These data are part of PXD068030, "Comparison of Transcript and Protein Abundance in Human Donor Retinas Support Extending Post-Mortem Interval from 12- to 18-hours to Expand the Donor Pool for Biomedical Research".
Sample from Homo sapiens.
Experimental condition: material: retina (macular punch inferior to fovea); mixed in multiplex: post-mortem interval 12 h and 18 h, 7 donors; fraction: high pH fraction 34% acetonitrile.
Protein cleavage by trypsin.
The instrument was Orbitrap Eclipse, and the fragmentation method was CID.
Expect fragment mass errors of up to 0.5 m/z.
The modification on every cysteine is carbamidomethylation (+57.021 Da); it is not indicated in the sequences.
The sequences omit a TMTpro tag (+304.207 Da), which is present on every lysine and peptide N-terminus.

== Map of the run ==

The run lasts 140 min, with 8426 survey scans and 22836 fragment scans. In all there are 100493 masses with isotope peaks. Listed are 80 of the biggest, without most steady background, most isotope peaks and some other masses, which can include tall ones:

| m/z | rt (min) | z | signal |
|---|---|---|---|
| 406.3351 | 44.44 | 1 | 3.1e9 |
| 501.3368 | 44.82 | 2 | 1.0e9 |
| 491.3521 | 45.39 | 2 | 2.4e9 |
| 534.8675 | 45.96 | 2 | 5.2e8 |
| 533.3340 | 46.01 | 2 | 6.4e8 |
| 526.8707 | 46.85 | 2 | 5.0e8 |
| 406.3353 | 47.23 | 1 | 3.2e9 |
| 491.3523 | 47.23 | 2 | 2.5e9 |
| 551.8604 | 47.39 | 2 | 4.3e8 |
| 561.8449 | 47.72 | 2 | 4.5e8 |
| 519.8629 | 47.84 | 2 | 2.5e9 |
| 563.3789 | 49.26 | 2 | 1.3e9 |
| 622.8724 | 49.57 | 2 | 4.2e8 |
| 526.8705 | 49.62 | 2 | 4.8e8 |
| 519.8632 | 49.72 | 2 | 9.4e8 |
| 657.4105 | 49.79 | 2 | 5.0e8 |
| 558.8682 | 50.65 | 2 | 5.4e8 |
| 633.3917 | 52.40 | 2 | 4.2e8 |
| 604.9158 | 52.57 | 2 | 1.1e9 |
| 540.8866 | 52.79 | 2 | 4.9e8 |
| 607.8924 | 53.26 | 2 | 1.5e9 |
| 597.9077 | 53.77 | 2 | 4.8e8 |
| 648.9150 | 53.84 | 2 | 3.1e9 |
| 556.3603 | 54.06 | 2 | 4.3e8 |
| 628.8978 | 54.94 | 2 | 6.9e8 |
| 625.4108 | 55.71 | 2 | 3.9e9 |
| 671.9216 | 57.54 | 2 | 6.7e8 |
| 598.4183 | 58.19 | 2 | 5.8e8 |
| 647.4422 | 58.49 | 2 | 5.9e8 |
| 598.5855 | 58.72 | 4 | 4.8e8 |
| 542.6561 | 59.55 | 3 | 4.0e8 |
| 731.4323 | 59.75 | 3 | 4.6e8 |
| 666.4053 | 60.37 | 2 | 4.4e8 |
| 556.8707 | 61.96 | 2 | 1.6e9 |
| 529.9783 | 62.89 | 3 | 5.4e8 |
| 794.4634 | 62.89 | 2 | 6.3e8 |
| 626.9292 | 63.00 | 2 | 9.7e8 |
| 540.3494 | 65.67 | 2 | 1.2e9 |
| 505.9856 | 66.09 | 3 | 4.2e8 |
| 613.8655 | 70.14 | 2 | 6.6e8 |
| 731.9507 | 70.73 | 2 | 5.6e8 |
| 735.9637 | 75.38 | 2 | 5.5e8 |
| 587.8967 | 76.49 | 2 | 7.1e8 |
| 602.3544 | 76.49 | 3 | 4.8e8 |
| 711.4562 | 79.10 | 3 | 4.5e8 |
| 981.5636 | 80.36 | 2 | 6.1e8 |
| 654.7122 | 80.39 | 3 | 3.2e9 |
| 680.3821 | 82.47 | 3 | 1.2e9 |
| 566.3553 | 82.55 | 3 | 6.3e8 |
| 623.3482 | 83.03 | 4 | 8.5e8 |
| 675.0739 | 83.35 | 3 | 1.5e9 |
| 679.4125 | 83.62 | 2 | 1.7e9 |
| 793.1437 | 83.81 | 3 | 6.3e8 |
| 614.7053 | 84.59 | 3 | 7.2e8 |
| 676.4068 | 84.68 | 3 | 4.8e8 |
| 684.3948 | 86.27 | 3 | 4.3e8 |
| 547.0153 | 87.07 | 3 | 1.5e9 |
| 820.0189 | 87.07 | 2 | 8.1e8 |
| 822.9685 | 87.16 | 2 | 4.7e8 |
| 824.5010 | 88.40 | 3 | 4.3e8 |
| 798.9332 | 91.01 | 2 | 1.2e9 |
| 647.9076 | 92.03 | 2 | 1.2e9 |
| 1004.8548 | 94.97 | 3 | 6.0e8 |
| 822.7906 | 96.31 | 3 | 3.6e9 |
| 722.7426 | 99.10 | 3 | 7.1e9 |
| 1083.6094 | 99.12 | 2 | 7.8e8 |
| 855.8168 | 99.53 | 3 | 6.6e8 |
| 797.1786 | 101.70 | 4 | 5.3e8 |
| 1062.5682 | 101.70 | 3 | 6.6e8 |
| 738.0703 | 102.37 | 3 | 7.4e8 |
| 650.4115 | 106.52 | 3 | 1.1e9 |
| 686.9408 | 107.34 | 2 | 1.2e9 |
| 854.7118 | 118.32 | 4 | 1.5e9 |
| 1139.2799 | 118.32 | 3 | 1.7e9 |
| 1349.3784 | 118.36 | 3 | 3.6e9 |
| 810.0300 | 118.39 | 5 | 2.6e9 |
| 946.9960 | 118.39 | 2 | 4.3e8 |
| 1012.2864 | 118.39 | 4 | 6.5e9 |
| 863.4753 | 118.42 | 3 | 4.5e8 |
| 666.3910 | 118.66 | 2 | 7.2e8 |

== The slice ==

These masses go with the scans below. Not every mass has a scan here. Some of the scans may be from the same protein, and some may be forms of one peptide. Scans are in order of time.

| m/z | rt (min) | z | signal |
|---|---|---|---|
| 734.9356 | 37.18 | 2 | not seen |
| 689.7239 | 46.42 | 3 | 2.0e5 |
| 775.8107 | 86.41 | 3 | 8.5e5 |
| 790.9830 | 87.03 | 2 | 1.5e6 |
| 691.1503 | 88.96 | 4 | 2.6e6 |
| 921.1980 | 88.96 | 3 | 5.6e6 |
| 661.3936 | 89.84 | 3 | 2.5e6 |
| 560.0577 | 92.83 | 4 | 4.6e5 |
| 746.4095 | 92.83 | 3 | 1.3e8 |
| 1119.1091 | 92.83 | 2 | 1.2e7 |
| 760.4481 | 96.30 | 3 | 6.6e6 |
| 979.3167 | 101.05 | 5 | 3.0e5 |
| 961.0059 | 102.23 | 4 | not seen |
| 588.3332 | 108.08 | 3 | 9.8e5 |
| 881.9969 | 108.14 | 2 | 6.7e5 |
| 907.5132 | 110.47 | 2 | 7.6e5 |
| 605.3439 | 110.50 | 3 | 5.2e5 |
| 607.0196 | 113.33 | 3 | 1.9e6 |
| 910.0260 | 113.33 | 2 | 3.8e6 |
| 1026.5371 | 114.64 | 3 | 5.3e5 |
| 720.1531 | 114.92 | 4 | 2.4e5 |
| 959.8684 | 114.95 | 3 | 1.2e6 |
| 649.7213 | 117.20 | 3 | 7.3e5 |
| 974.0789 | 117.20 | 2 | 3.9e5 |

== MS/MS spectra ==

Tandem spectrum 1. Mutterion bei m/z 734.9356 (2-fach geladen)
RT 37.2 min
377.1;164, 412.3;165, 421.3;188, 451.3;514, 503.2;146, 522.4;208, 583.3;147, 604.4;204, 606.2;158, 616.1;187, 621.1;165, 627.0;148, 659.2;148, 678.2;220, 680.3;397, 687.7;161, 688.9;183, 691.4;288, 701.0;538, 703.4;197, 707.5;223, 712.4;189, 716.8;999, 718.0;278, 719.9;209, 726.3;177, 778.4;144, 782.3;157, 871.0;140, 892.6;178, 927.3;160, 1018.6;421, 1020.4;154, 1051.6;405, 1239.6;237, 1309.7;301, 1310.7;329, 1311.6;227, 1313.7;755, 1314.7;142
Ions assigned: y(1) = 451.3, y(2) = 522.4, y(4) = 707.5, y(5) = 778.4, y(8) = 1051.6, b(3) = 604.4, b(4) = 691.4, b(8) = 1018.6
Best hit: LGESANAAK
Estimated probability: 99%
Runners-up: none in contention

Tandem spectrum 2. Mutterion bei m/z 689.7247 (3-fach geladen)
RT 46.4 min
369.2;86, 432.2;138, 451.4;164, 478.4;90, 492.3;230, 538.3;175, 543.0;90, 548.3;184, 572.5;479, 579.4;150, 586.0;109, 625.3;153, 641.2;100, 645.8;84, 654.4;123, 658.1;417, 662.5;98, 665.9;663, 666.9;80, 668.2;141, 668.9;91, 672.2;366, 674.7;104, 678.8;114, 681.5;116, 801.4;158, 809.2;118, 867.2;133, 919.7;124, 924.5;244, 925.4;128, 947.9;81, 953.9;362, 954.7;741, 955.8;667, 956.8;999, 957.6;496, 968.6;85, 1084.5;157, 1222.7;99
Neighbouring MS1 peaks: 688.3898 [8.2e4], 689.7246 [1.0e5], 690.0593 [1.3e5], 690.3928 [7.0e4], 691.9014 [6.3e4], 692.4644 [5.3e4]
Ions assigned: y(1) = 451.4, y(2) = 538.3, y(5) = 924.5, y(6) = 1084.5, y(6)++ = 543.0, y(8)++ = 665.9, b(1)++ = 369.2, b(3)++ = 492.3, b(4)++ = 572.5, b(8)++ = 809.2, y(3)-NH3 = 681.5, b(5)-H2O = 1222.7, y(5) isotope = 925.4
Best hit: KFVCPECSK
Estimated probability: 95%
Runners-up: none in contention

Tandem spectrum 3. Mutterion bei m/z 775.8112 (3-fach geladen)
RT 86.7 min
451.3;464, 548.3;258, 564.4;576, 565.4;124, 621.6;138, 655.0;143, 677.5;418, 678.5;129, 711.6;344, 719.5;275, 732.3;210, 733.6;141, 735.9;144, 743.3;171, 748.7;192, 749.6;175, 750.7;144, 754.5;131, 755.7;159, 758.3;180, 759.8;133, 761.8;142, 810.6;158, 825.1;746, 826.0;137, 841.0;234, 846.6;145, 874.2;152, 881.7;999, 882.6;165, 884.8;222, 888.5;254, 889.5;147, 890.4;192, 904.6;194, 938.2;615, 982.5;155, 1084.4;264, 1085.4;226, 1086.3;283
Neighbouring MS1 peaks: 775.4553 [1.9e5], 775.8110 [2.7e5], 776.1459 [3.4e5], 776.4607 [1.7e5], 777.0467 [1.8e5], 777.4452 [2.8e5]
Ions assigned: y(1) = 451.3, y(2) = 564.4, y(3) = 677.5, y(5) = 904.6, y(8)++ = 621.6, y(10)++ = 719.5, b(2) = 548.3, b(6) = 888.5, b(10)++ = 655.0, b(11)++ = 711.6, b(13)++ = 825.1, b(14)++ = 881.7, b(15)++ = 938.2, y(2) isotope = 565.4, y(3) isotope = 678.5
Best hit: QN[+0.9840]GGLIPVHSLNLLLK
Estimated probability: 90%
Runners-up: Q[+0.9840]NGGLIPVHSLNLLLK, probability 5%
Too few site-determining ions to place the modification firmly.

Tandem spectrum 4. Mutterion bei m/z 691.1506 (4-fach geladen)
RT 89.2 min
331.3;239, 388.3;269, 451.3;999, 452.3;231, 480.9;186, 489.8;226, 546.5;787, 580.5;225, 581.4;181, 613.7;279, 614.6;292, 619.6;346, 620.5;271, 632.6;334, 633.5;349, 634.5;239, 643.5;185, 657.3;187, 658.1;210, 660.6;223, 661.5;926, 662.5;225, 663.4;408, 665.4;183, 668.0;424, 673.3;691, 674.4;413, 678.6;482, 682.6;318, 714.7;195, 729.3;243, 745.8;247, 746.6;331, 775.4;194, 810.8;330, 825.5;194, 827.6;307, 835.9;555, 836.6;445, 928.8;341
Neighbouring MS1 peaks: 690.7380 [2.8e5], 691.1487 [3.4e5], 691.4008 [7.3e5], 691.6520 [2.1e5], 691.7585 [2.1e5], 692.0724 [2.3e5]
Ions assigned: y(1) = 451.3, y(3) = 661.5, y(3)++ = 331.3, y(4) = 775.4, y(4)++ = 388.3, y(9)++ = 657.3, y(10)++ = 714.7, y(12)++ = 835.9, b(9)++ = 668.0, y(3)-H2O = 643.5, b(14)-H2O++ = 928.8, y(2)-H2O or b(7)++ = 546.5, y(3) isotope = 662.5
Best hit: FPTLTNINENNPTLLNPIK
Estimated probability: 90%
Runners-up: none in contention

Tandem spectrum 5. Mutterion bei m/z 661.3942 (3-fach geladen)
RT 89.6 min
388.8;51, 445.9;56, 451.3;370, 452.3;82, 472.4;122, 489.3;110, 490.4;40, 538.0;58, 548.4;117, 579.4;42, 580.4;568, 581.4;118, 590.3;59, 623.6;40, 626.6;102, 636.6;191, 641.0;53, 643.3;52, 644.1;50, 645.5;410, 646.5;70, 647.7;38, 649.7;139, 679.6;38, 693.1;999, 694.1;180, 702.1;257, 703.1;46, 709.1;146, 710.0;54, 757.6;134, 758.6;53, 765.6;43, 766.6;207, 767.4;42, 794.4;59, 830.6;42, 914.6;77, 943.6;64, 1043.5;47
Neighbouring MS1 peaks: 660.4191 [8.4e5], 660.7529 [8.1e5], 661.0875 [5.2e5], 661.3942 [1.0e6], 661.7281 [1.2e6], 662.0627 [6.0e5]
Ions assigned: y(1) = 451.3, y(2) = 580.4, y(4) = 794.4, b(2) = 489.3, b(5) = 830.6, b(6) = 943.6, b(6)++ = 472.4, b(7)++ = 538.0, b(9)++ = 645.5, b(10)++ = 702.1, b(11)++ = 766.6, b(9)-H2O++ = 636.6, b(10)-H2O++ = 693.1, b(11)-H2O++ = 757.6, y(1) isotope = 452.3, b(2) isotope = 490.4, y(2) isotope = 581.4
Best hit: AIPPFIMNTLEK
Estimated probability: 99%
Runners-up: none in contention

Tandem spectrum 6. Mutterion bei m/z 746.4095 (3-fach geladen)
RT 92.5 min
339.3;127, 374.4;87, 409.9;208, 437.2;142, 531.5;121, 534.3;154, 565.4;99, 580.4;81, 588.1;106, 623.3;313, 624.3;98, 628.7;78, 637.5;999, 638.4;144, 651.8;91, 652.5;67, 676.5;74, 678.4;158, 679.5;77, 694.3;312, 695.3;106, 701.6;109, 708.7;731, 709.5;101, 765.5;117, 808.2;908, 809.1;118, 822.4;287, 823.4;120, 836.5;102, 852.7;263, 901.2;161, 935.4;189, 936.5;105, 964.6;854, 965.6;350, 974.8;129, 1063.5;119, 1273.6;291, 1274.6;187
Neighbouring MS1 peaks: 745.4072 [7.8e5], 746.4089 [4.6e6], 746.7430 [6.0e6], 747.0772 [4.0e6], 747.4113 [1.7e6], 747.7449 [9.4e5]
Ions assigned: y(3) = 437.2, y(4) = 623.3, y(5) = 694.3, y(6) = 822.4, y(7) = 935.4, y(8) = 1063.5, y(10) = 1273.6, y(10)++ = 637.5, y(11)++ = 701.6, b(2) = 565.4, b(3) = 678.4, b(4) = 765.5, b(5) = 836.5, b(6) = 964.6, b(7)++ = 531.5, b(8)++ = 588.1, b(9)++ = 651.8, b(10)++ = 708.7, b(12)++ = 808.2, b(13)++ = 901.2, b(14)++ = 974.8, y(4) isotope = 624.3, b(3) isotope = 679.5, y(5) isotope = 695.3, y(6) isotope = 823.4, y(7) isotope = 936.5, b(6) isotope = 965.6, y(10) isotope = 1274.6
Best hit: FLLSAQPLQLQAWM[+15.9949]DR
Estimated probability: 99%
Runners-up: none in contention

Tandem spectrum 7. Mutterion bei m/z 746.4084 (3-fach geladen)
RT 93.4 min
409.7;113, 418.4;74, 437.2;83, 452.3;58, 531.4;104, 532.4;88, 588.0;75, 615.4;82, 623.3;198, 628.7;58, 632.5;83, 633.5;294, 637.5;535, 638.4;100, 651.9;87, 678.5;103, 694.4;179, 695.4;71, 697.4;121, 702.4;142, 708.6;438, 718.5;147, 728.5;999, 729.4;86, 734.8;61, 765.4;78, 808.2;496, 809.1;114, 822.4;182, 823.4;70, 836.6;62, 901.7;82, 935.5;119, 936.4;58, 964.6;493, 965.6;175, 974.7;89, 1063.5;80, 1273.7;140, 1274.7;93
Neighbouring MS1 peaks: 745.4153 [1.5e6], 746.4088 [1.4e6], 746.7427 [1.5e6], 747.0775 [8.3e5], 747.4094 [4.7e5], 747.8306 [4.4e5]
The same precursor as scan 6. Shared peaks include scan 6's y(3), y(4), y(5), y(6), y(7), y(8), y(10) and y(10)++.
Ions assigned: y(3) = 437.2, y(4) = 623.3, y(5) = 694.4, y(6) = 822.4, y(7) = 935.5, y(8) = 1063.5, y(10) = 1273.7, y(10)++ = 637.5, b(1) = 452.3, b(3) = 678.5, b(4) = 765.4, b(5) = 836.6, b(6) = 964.6, b(7)++ = 531.4, b(8)++ = 588.0, b(9)++ = 651.9, b(10)++ = 708.6, b(12)++ = 808.2, b(14)++ = 974.7, y(5) isotope = 695.4, y(6) isotope = 823.4, y(7) isotope = 936.4, b(6) isotope = 965.6, y(10) isotope = 1274.7
Best hit: FLLSAQPLQLQAWM[+15.9949]DR
Estimated probability: 99%
Runners-up: none in contention

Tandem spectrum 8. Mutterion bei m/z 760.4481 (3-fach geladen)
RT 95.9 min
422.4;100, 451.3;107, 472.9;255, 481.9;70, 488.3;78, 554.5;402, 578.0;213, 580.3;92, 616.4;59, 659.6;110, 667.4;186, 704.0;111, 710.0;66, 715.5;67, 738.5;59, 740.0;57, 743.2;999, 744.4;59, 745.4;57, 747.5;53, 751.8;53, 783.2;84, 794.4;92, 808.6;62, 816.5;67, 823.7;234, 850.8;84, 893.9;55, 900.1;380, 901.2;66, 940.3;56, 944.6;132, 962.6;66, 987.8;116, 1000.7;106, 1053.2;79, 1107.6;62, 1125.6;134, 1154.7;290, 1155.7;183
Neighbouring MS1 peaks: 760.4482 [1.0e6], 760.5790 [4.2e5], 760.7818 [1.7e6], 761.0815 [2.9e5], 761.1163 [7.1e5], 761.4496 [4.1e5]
Ions assigned: y(4) = 488.3, y(5) = 616.4, y(6) = 715.5, y(7) = 816.5, y(8) = 944.6, y(8)++ = 472.9, y(10) = 1154.7, y(10)++ = 578.0, y(12)++ = 710.0, b(7) = 962.6, b(8) = 1125.6, b(12)++ = 783.2, b(15)++ = 940.3, b(17)++ = 1053.2, b(8)-H2O = 1107.6, b(13)-H2O++ = 823.7, b(16)-H2O++ = 987.8, y(11)++ or b(10)-H2O++ = 659.6, y(10) isotope = 1155.7
Best hit: AIATTVTYPLQTVQSILR
Estimated probability: 90%
Runners-up: none in contention

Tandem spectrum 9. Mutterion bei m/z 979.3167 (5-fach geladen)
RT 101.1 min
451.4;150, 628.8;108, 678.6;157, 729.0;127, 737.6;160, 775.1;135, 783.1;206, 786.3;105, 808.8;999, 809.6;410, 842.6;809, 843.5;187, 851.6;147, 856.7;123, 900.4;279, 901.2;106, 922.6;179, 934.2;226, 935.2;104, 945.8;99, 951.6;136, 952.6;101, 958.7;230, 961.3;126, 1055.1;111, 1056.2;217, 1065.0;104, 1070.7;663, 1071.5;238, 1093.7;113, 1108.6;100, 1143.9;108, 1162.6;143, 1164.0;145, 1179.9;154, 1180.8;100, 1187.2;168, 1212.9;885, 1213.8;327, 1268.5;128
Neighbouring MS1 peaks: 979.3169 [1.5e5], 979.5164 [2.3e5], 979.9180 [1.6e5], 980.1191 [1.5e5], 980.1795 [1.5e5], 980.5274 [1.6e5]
Ions assigned: y(1) = 451.4, y(18)+++ = 851.6, y(24)+++ = 1070.7, b(12)++ = 842.6, y(4)-NH3 = 809.6, y(7)-H2O = 1093.7, b(7)-NH3 or y(25)+++ = 1108.6, y(17)++ or y(28)+++ = 1212.9
Best hit: AYPFTLQMVTNLPCSVTLQPGPEDAGKPCGIDFEVK
Estimated probability: 90%
Runners-up: none in contention

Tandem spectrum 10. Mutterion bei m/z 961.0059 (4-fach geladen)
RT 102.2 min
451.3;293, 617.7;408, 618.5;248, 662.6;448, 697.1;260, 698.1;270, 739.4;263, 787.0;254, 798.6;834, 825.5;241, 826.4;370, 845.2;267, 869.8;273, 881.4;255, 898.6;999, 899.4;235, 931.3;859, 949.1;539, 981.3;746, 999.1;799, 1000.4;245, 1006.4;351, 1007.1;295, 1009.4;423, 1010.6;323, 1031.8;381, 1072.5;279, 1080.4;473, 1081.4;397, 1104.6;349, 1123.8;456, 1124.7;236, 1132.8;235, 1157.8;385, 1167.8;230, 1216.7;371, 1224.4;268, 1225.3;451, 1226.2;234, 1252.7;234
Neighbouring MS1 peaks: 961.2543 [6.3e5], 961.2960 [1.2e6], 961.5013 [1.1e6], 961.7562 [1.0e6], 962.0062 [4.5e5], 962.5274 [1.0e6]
Ions assigned: y(1) = 451.3, y(3) = 739.4, y(4) = 826.4, y(10)++ = 697.1, y(16)++ = 1006.4, y(17)++ = 1080.4, y(18)++ = 1123.8, y(20)++ = 1224.4, b(8) = 1252.7, b(10)++ = 698.1, b(20)++ = 1225.3
Best hit: IQEFTETVAANSSFSQSFAVTPILAASCQK
Estimated probability: 90%
Runners-up: none in contention

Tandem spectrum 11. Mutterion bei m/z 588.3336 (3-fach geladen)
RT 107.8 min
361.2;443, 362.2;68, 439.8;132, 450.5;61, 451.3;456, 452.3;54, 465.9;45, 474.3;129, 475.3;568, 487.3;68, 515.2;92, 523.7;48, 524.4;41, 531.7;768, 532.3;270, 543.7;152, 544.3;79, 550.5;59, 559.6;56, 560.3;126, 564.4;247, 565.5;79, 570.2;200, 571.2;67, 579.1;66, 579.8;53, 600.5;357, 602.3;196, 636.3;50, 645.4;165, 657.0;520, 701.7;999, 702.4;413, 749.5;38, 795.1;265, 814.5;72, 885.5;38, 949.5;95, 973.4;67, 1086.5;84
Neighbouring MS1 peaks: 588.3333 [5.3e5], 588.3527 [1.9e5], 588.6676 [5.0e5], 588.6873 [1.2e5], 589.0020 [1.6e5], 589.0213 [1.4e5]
Ions assigned: y(2) = 361.2, y(3) = 474.3, y(4) = 602.3, y(6) = 814.5, y(7) = 885.5, y(9)++ = 564.4, b(3) = 636.3, b(4) = 749.5, b(5)++ = 439.8, b(6) = 949.5, b(6)++ = 475.3, b(7)++ = 531.7, b(9)++ = 645.4, b(10)++ = 701.7, b(11)++ = 795.1, y(2) isotope = 362.2
Best hit: EMALEAIVQLWR
Estimated probability: 99%
Runners-up: none in contention

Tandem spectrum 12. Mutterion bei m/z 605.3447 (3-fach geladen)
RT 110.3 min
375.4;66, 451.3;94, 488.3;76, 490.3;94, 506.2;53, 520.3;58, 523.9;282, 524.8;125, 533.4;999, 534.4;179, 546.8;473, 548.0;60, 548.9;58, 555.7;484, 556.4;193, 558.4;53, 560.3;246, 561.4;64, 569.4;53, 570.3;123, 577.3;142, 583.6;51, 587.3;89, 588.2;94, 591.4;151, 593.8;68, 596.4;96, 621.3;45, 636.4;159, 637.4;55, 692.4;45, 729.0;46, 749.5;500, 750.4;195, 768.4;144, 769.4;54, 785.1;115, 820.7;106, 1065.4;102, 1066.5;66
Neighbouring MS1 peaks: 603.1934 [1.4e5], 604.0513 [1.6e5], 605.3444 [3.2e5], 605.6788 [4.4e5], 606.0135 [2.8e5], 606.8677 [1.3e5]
Ions assigned: y(4) = 506.2, y(5) = 621.3, y(6) = 768.4, y(9) = 1065.4, y(9)++ = 533.4, b(3) = 636.4, b(4) = 749.5, b(7)++ = 523.9, b(11)++ = 785.1, b(12)++ = 820.7, b(3) isotope = 637.4, b(4) isotope = 750.4, y(6) isotope = 769.4, y(9) isotope = 1066.5
Best hit: LAFLPEAFDFIAR
Estimated probability: 90%
Runners-up: none in contention

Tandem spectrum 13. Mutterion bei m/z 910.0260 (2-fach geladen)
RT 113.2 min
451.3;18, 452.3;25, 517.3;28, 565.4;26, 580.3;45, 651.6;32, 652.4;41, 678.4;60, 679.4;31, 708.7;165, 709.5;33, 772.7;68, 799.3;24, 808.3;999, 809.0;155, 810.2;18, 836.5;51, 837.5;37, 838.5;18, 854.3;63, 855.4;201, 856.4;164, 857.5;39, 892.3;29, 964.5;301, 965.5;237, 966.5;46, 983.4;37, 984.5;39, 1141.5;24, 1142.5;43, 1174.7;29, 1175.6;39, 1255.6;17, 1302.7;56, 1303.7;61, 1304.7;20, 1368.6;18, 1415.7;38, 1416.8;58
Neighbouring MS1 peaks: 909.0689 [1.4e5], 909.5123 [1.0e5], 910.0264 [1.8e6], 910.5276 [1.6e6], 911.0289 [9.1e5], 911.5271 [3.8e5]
Compared with scan 7, the neutral mass is about 418.17 Da lighter. Shared peaks include scan 7's b(1), b(3), b(5) and b(6). Moved by the same mass: that scan's y(7) to 517.3 (y(4) here), y(10) to 855.4 (y(7) here).
Ions assigned: y(4) = 517.3, y(7) = 855.4, y(8) = 983.4, y(10) = 1141.5, b(1) = 452.3, b(2) = 565.4, b(3) = 678.4, b(5) = 836.5, b(6) = 964.5, b(8) = 1174.7, b(9) = 1302.7, b(10) = 1415.7, b(3) isotope = 679.4, b(6) isotope = 965.5
Best hit: FLLSAQPLQLQAW
Estimated probability: 99%
Runners-up: none in contention

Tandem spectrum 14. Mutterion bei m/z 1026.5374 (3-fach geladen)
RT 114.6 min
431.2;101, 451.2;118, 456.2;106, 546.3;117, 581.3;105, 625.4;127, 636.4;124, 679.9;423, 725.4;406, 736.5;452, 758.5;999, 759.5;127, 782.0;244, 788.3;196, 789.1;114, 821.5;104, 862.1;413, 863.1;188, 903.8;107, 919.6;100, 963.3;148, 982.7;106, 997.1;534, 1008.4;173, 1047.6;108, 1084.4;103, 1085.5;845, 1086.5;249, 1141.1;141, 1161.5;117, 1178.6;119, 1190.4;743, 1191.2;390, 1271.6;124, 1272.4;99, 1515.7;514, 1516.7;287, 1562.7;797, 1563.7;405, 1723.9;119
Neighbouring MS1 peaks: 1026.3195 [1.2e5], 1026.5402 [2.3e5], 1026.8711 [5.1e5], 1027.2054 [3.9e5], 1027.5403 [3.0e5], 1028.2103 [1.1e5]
Ions assigned: y(1) = 451.2, y(3) = 625.4, y(7) = 1085.5, y(8) = 1271.6, y(8)++ = 636.4, y(10) = 1515.7, y(10)++ = 758.5, b(5) = 919.6, b(7) = 1161.5, b(7)++ = 581.3, b(9)++ = 725.4, b(10) = 1562.7, b(10)++ = 782.0, b(12)++ = 903.8, b(13)++ = 997.1, b(11)-H2O++ = 821.5, y(7) isotope = 1086.5, y(8) isotope = 1272.4, y(10) isotope = 1516.7, b(10) isotope = 1563.7
Best hit: WLSLDLEQCIPFWPEYASSK
Estimated probability: 90%
Runners-up: none in contention

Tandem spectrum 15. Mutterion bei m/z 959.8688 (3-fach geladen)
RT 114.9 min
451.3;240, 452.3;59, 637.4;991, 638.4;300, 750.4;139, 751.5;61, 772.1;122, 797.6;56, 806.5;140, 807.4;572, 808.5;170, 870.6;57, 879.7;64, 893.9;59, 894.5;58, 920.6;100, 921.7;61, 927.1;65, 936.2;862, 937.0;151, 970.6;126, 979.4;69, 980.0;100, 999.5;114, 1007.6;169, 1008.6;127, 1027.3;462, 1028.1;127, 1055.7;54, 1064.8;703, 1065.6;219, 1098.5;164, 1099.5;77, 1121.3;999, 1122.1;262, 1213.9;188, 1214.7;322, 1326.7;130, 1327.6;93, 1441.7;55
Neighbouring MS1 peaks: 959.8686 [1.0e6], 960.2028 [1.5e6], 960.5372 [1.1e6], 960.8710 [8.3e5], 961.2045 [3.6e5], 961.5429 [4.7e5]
Ions assigned: y(1) = 451.3, y(2) = 637.4, y(3) = 750.4, y(4) = 807.4, y(5) = 920.6, y(6) = 1007.6, y(19)++ = 1213.9, b(6) = 999.5, b(7) = 1098.5, b(9) = 1326.7, b(10) = 1441.7, b(11)++ = 772.1, b(13)++ = 879.7, b(14)++ = 936.2, b(15)++ = 979.4, b(17)++ = 1064.8, b(18)++ = 1121.3, b(12)-H2O++ = 806.5, b(13)-H2O++ = 870.6, b(14)-H2O++ = 927.1, b(15)-H2O++ = 970.6, b(16)-H2O++ = 1027.3, b(17)-H2O++ = 1055.7, y(2) isotope = 638.4, y(3) isotope = 751.5, y(4) isotope = 808.5, y(5) isotope = 921.7, y(6) isotope = 1008.6, b(7) isotope = 1099.5, b(9) isotope = 1327.6
Best hit: FLGDYVVDLDTSQLSLGIWK
Estimated probability: 99%
Runners-up: none in contention

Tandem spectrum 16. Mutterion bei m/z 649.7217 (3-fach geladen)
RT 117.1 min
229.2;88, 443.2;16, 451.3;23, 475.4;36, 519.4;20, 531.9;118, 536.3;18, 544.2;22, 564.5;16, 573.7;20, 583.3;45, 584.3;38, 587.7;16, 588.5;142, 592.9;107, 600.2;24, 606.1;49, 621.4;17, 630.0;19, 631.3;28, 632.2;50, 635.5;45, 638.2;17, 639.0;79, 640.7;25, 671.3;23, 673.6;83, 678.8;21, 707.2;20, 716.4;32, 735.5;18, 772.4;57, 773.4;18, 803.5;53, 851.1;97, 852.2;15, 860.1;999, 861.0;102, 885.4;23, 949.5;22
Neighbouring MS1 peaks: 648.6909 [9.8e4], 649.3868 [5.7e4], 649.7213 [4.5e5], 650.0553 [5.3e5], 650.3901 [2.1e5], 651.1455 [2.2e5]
Ions assigned: y(2) = 229.2, y(6) = 671.3, y(7) = 772.4, y(8) = 885.4, b(2) = 519.4, b(6) = 949.5, b(7)++ = 531.9, b(8)++ = 588.5, b(9)++ = 639.0, b(12)++ = 803.5, b(13)++ = 860.1, b(10)-H2O++ = 673.6, b(13)-H2O++ = 851.1, y(7) isotope = 773.4
Best hit: TIPYLGLLTSQNLPL
Estimated probability: 90%
Runners-up: none in contention

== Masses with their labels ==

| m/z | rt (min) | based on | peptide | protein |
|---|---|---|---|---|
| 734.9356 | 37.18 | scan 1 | LGESANAAK | SFXN1 |
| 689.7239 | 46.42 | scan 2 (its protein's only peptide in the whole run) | KFVCPECSK | SP3 (rests on one peptide) |
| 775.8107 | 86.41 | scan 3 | QN[+0.9840]GGLIPVHSLNLLLK (site uncertain) | VPS13A |
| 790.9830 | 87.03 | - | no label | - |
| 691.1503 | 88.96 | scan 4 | FPTLTNINENNPTLLNPIK | MT-ND5 |
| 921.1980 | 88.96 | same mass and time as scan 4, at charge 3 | FPTLTNINENNPTLLNPIK | MT-ND5 |
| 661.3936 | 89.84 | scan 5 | AIPPFIMNTLEK | SFXN1 |
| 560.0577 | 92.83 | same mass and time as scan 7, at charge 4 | FLLSAQPLQLQAWM[+15.9949]DR | ARR3 |
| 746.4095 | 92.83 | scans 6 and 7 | FLLSAQPLQLQAWM[+15.9949]DR | ARR3 |
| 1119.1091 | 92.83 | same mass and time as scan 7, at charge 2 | FLLSAQPLQLQAWM[+15.9949]DR | ARR3 |
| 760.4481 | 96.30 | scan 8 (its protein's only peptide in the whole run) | AIATTVTYPLQTVQSILR | SLC25A17 (rests on one peptide) |
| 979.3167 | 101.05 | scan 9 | AYPFTLQMVTNLPCSVTLQPGPEDAGKPCGIDFEVK | ARR3 |
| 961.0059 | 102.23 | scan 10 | IQEFTETVAANSSFSQSFAVTPILAASCQK | ARR3 |
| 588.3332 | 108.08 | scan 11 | EMALEAIVQLWR | GBF1 |
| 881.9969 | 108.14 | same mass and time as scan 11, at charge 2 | EMALEAIVQLWR | GBF1 |
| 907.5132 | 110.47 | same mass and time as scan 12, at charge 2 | LAFLPEAFDFIAR | NIT1 |
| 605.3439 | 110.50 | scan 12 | LAFLPEAFDFIAR | NIT1 |
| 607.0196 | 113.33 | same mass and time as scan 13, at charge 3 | FLLSAQPLQLQAW | ARR3 |
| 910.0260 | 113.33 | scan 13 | FLLSAQPLQLQAW | ARR3 |
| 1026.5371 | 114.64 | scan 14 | WLSLDLEQCIPFWPEYASSK | VPS13A |
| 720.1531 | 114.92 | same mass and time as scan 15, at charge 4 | FLGDYVVDLDTSQLSLGIWK | VPS13A |
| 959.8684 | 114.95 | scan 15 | FLGDYVVDLDTSQLSLGIWK | VPS13A |
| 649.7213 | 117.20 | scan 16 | TIPYLGLLTSQNLPL | MT-ND5 |
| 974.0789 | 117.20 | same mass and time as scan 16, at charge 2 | TIPYLGLLTSQNLPL | MT-ND5 |

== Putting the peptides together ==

- Scans 1 and 5: 2 peptides of Sideroflexin-1 (SFXN1, Q9H9B4). These scans cover residues 215-223 and 242-253 of its 322 residues.
- Scans 3, 14 and 15: 3 peptides of Intermembrane lipid transfer protein VPS13A (VPS13A, Q96RL7). These scans cover residues 14-33, 2335-2354 and 2794-2809 of its 3174 residues.
- Scans 4 and 16: 2 peptides of NADH-ubiquinone oxidoreductase chain 5 (MT-ND5, P03915). These scans cover residues 437-455 and 536-550 of its 603 residues.
- Scans 6, 7, 9, 10 and 13: 4 peptides of Arrestin-C (ARR3, P36575). These scans cover residues 109-144, 187-202 and 252-281 of its 388 residues.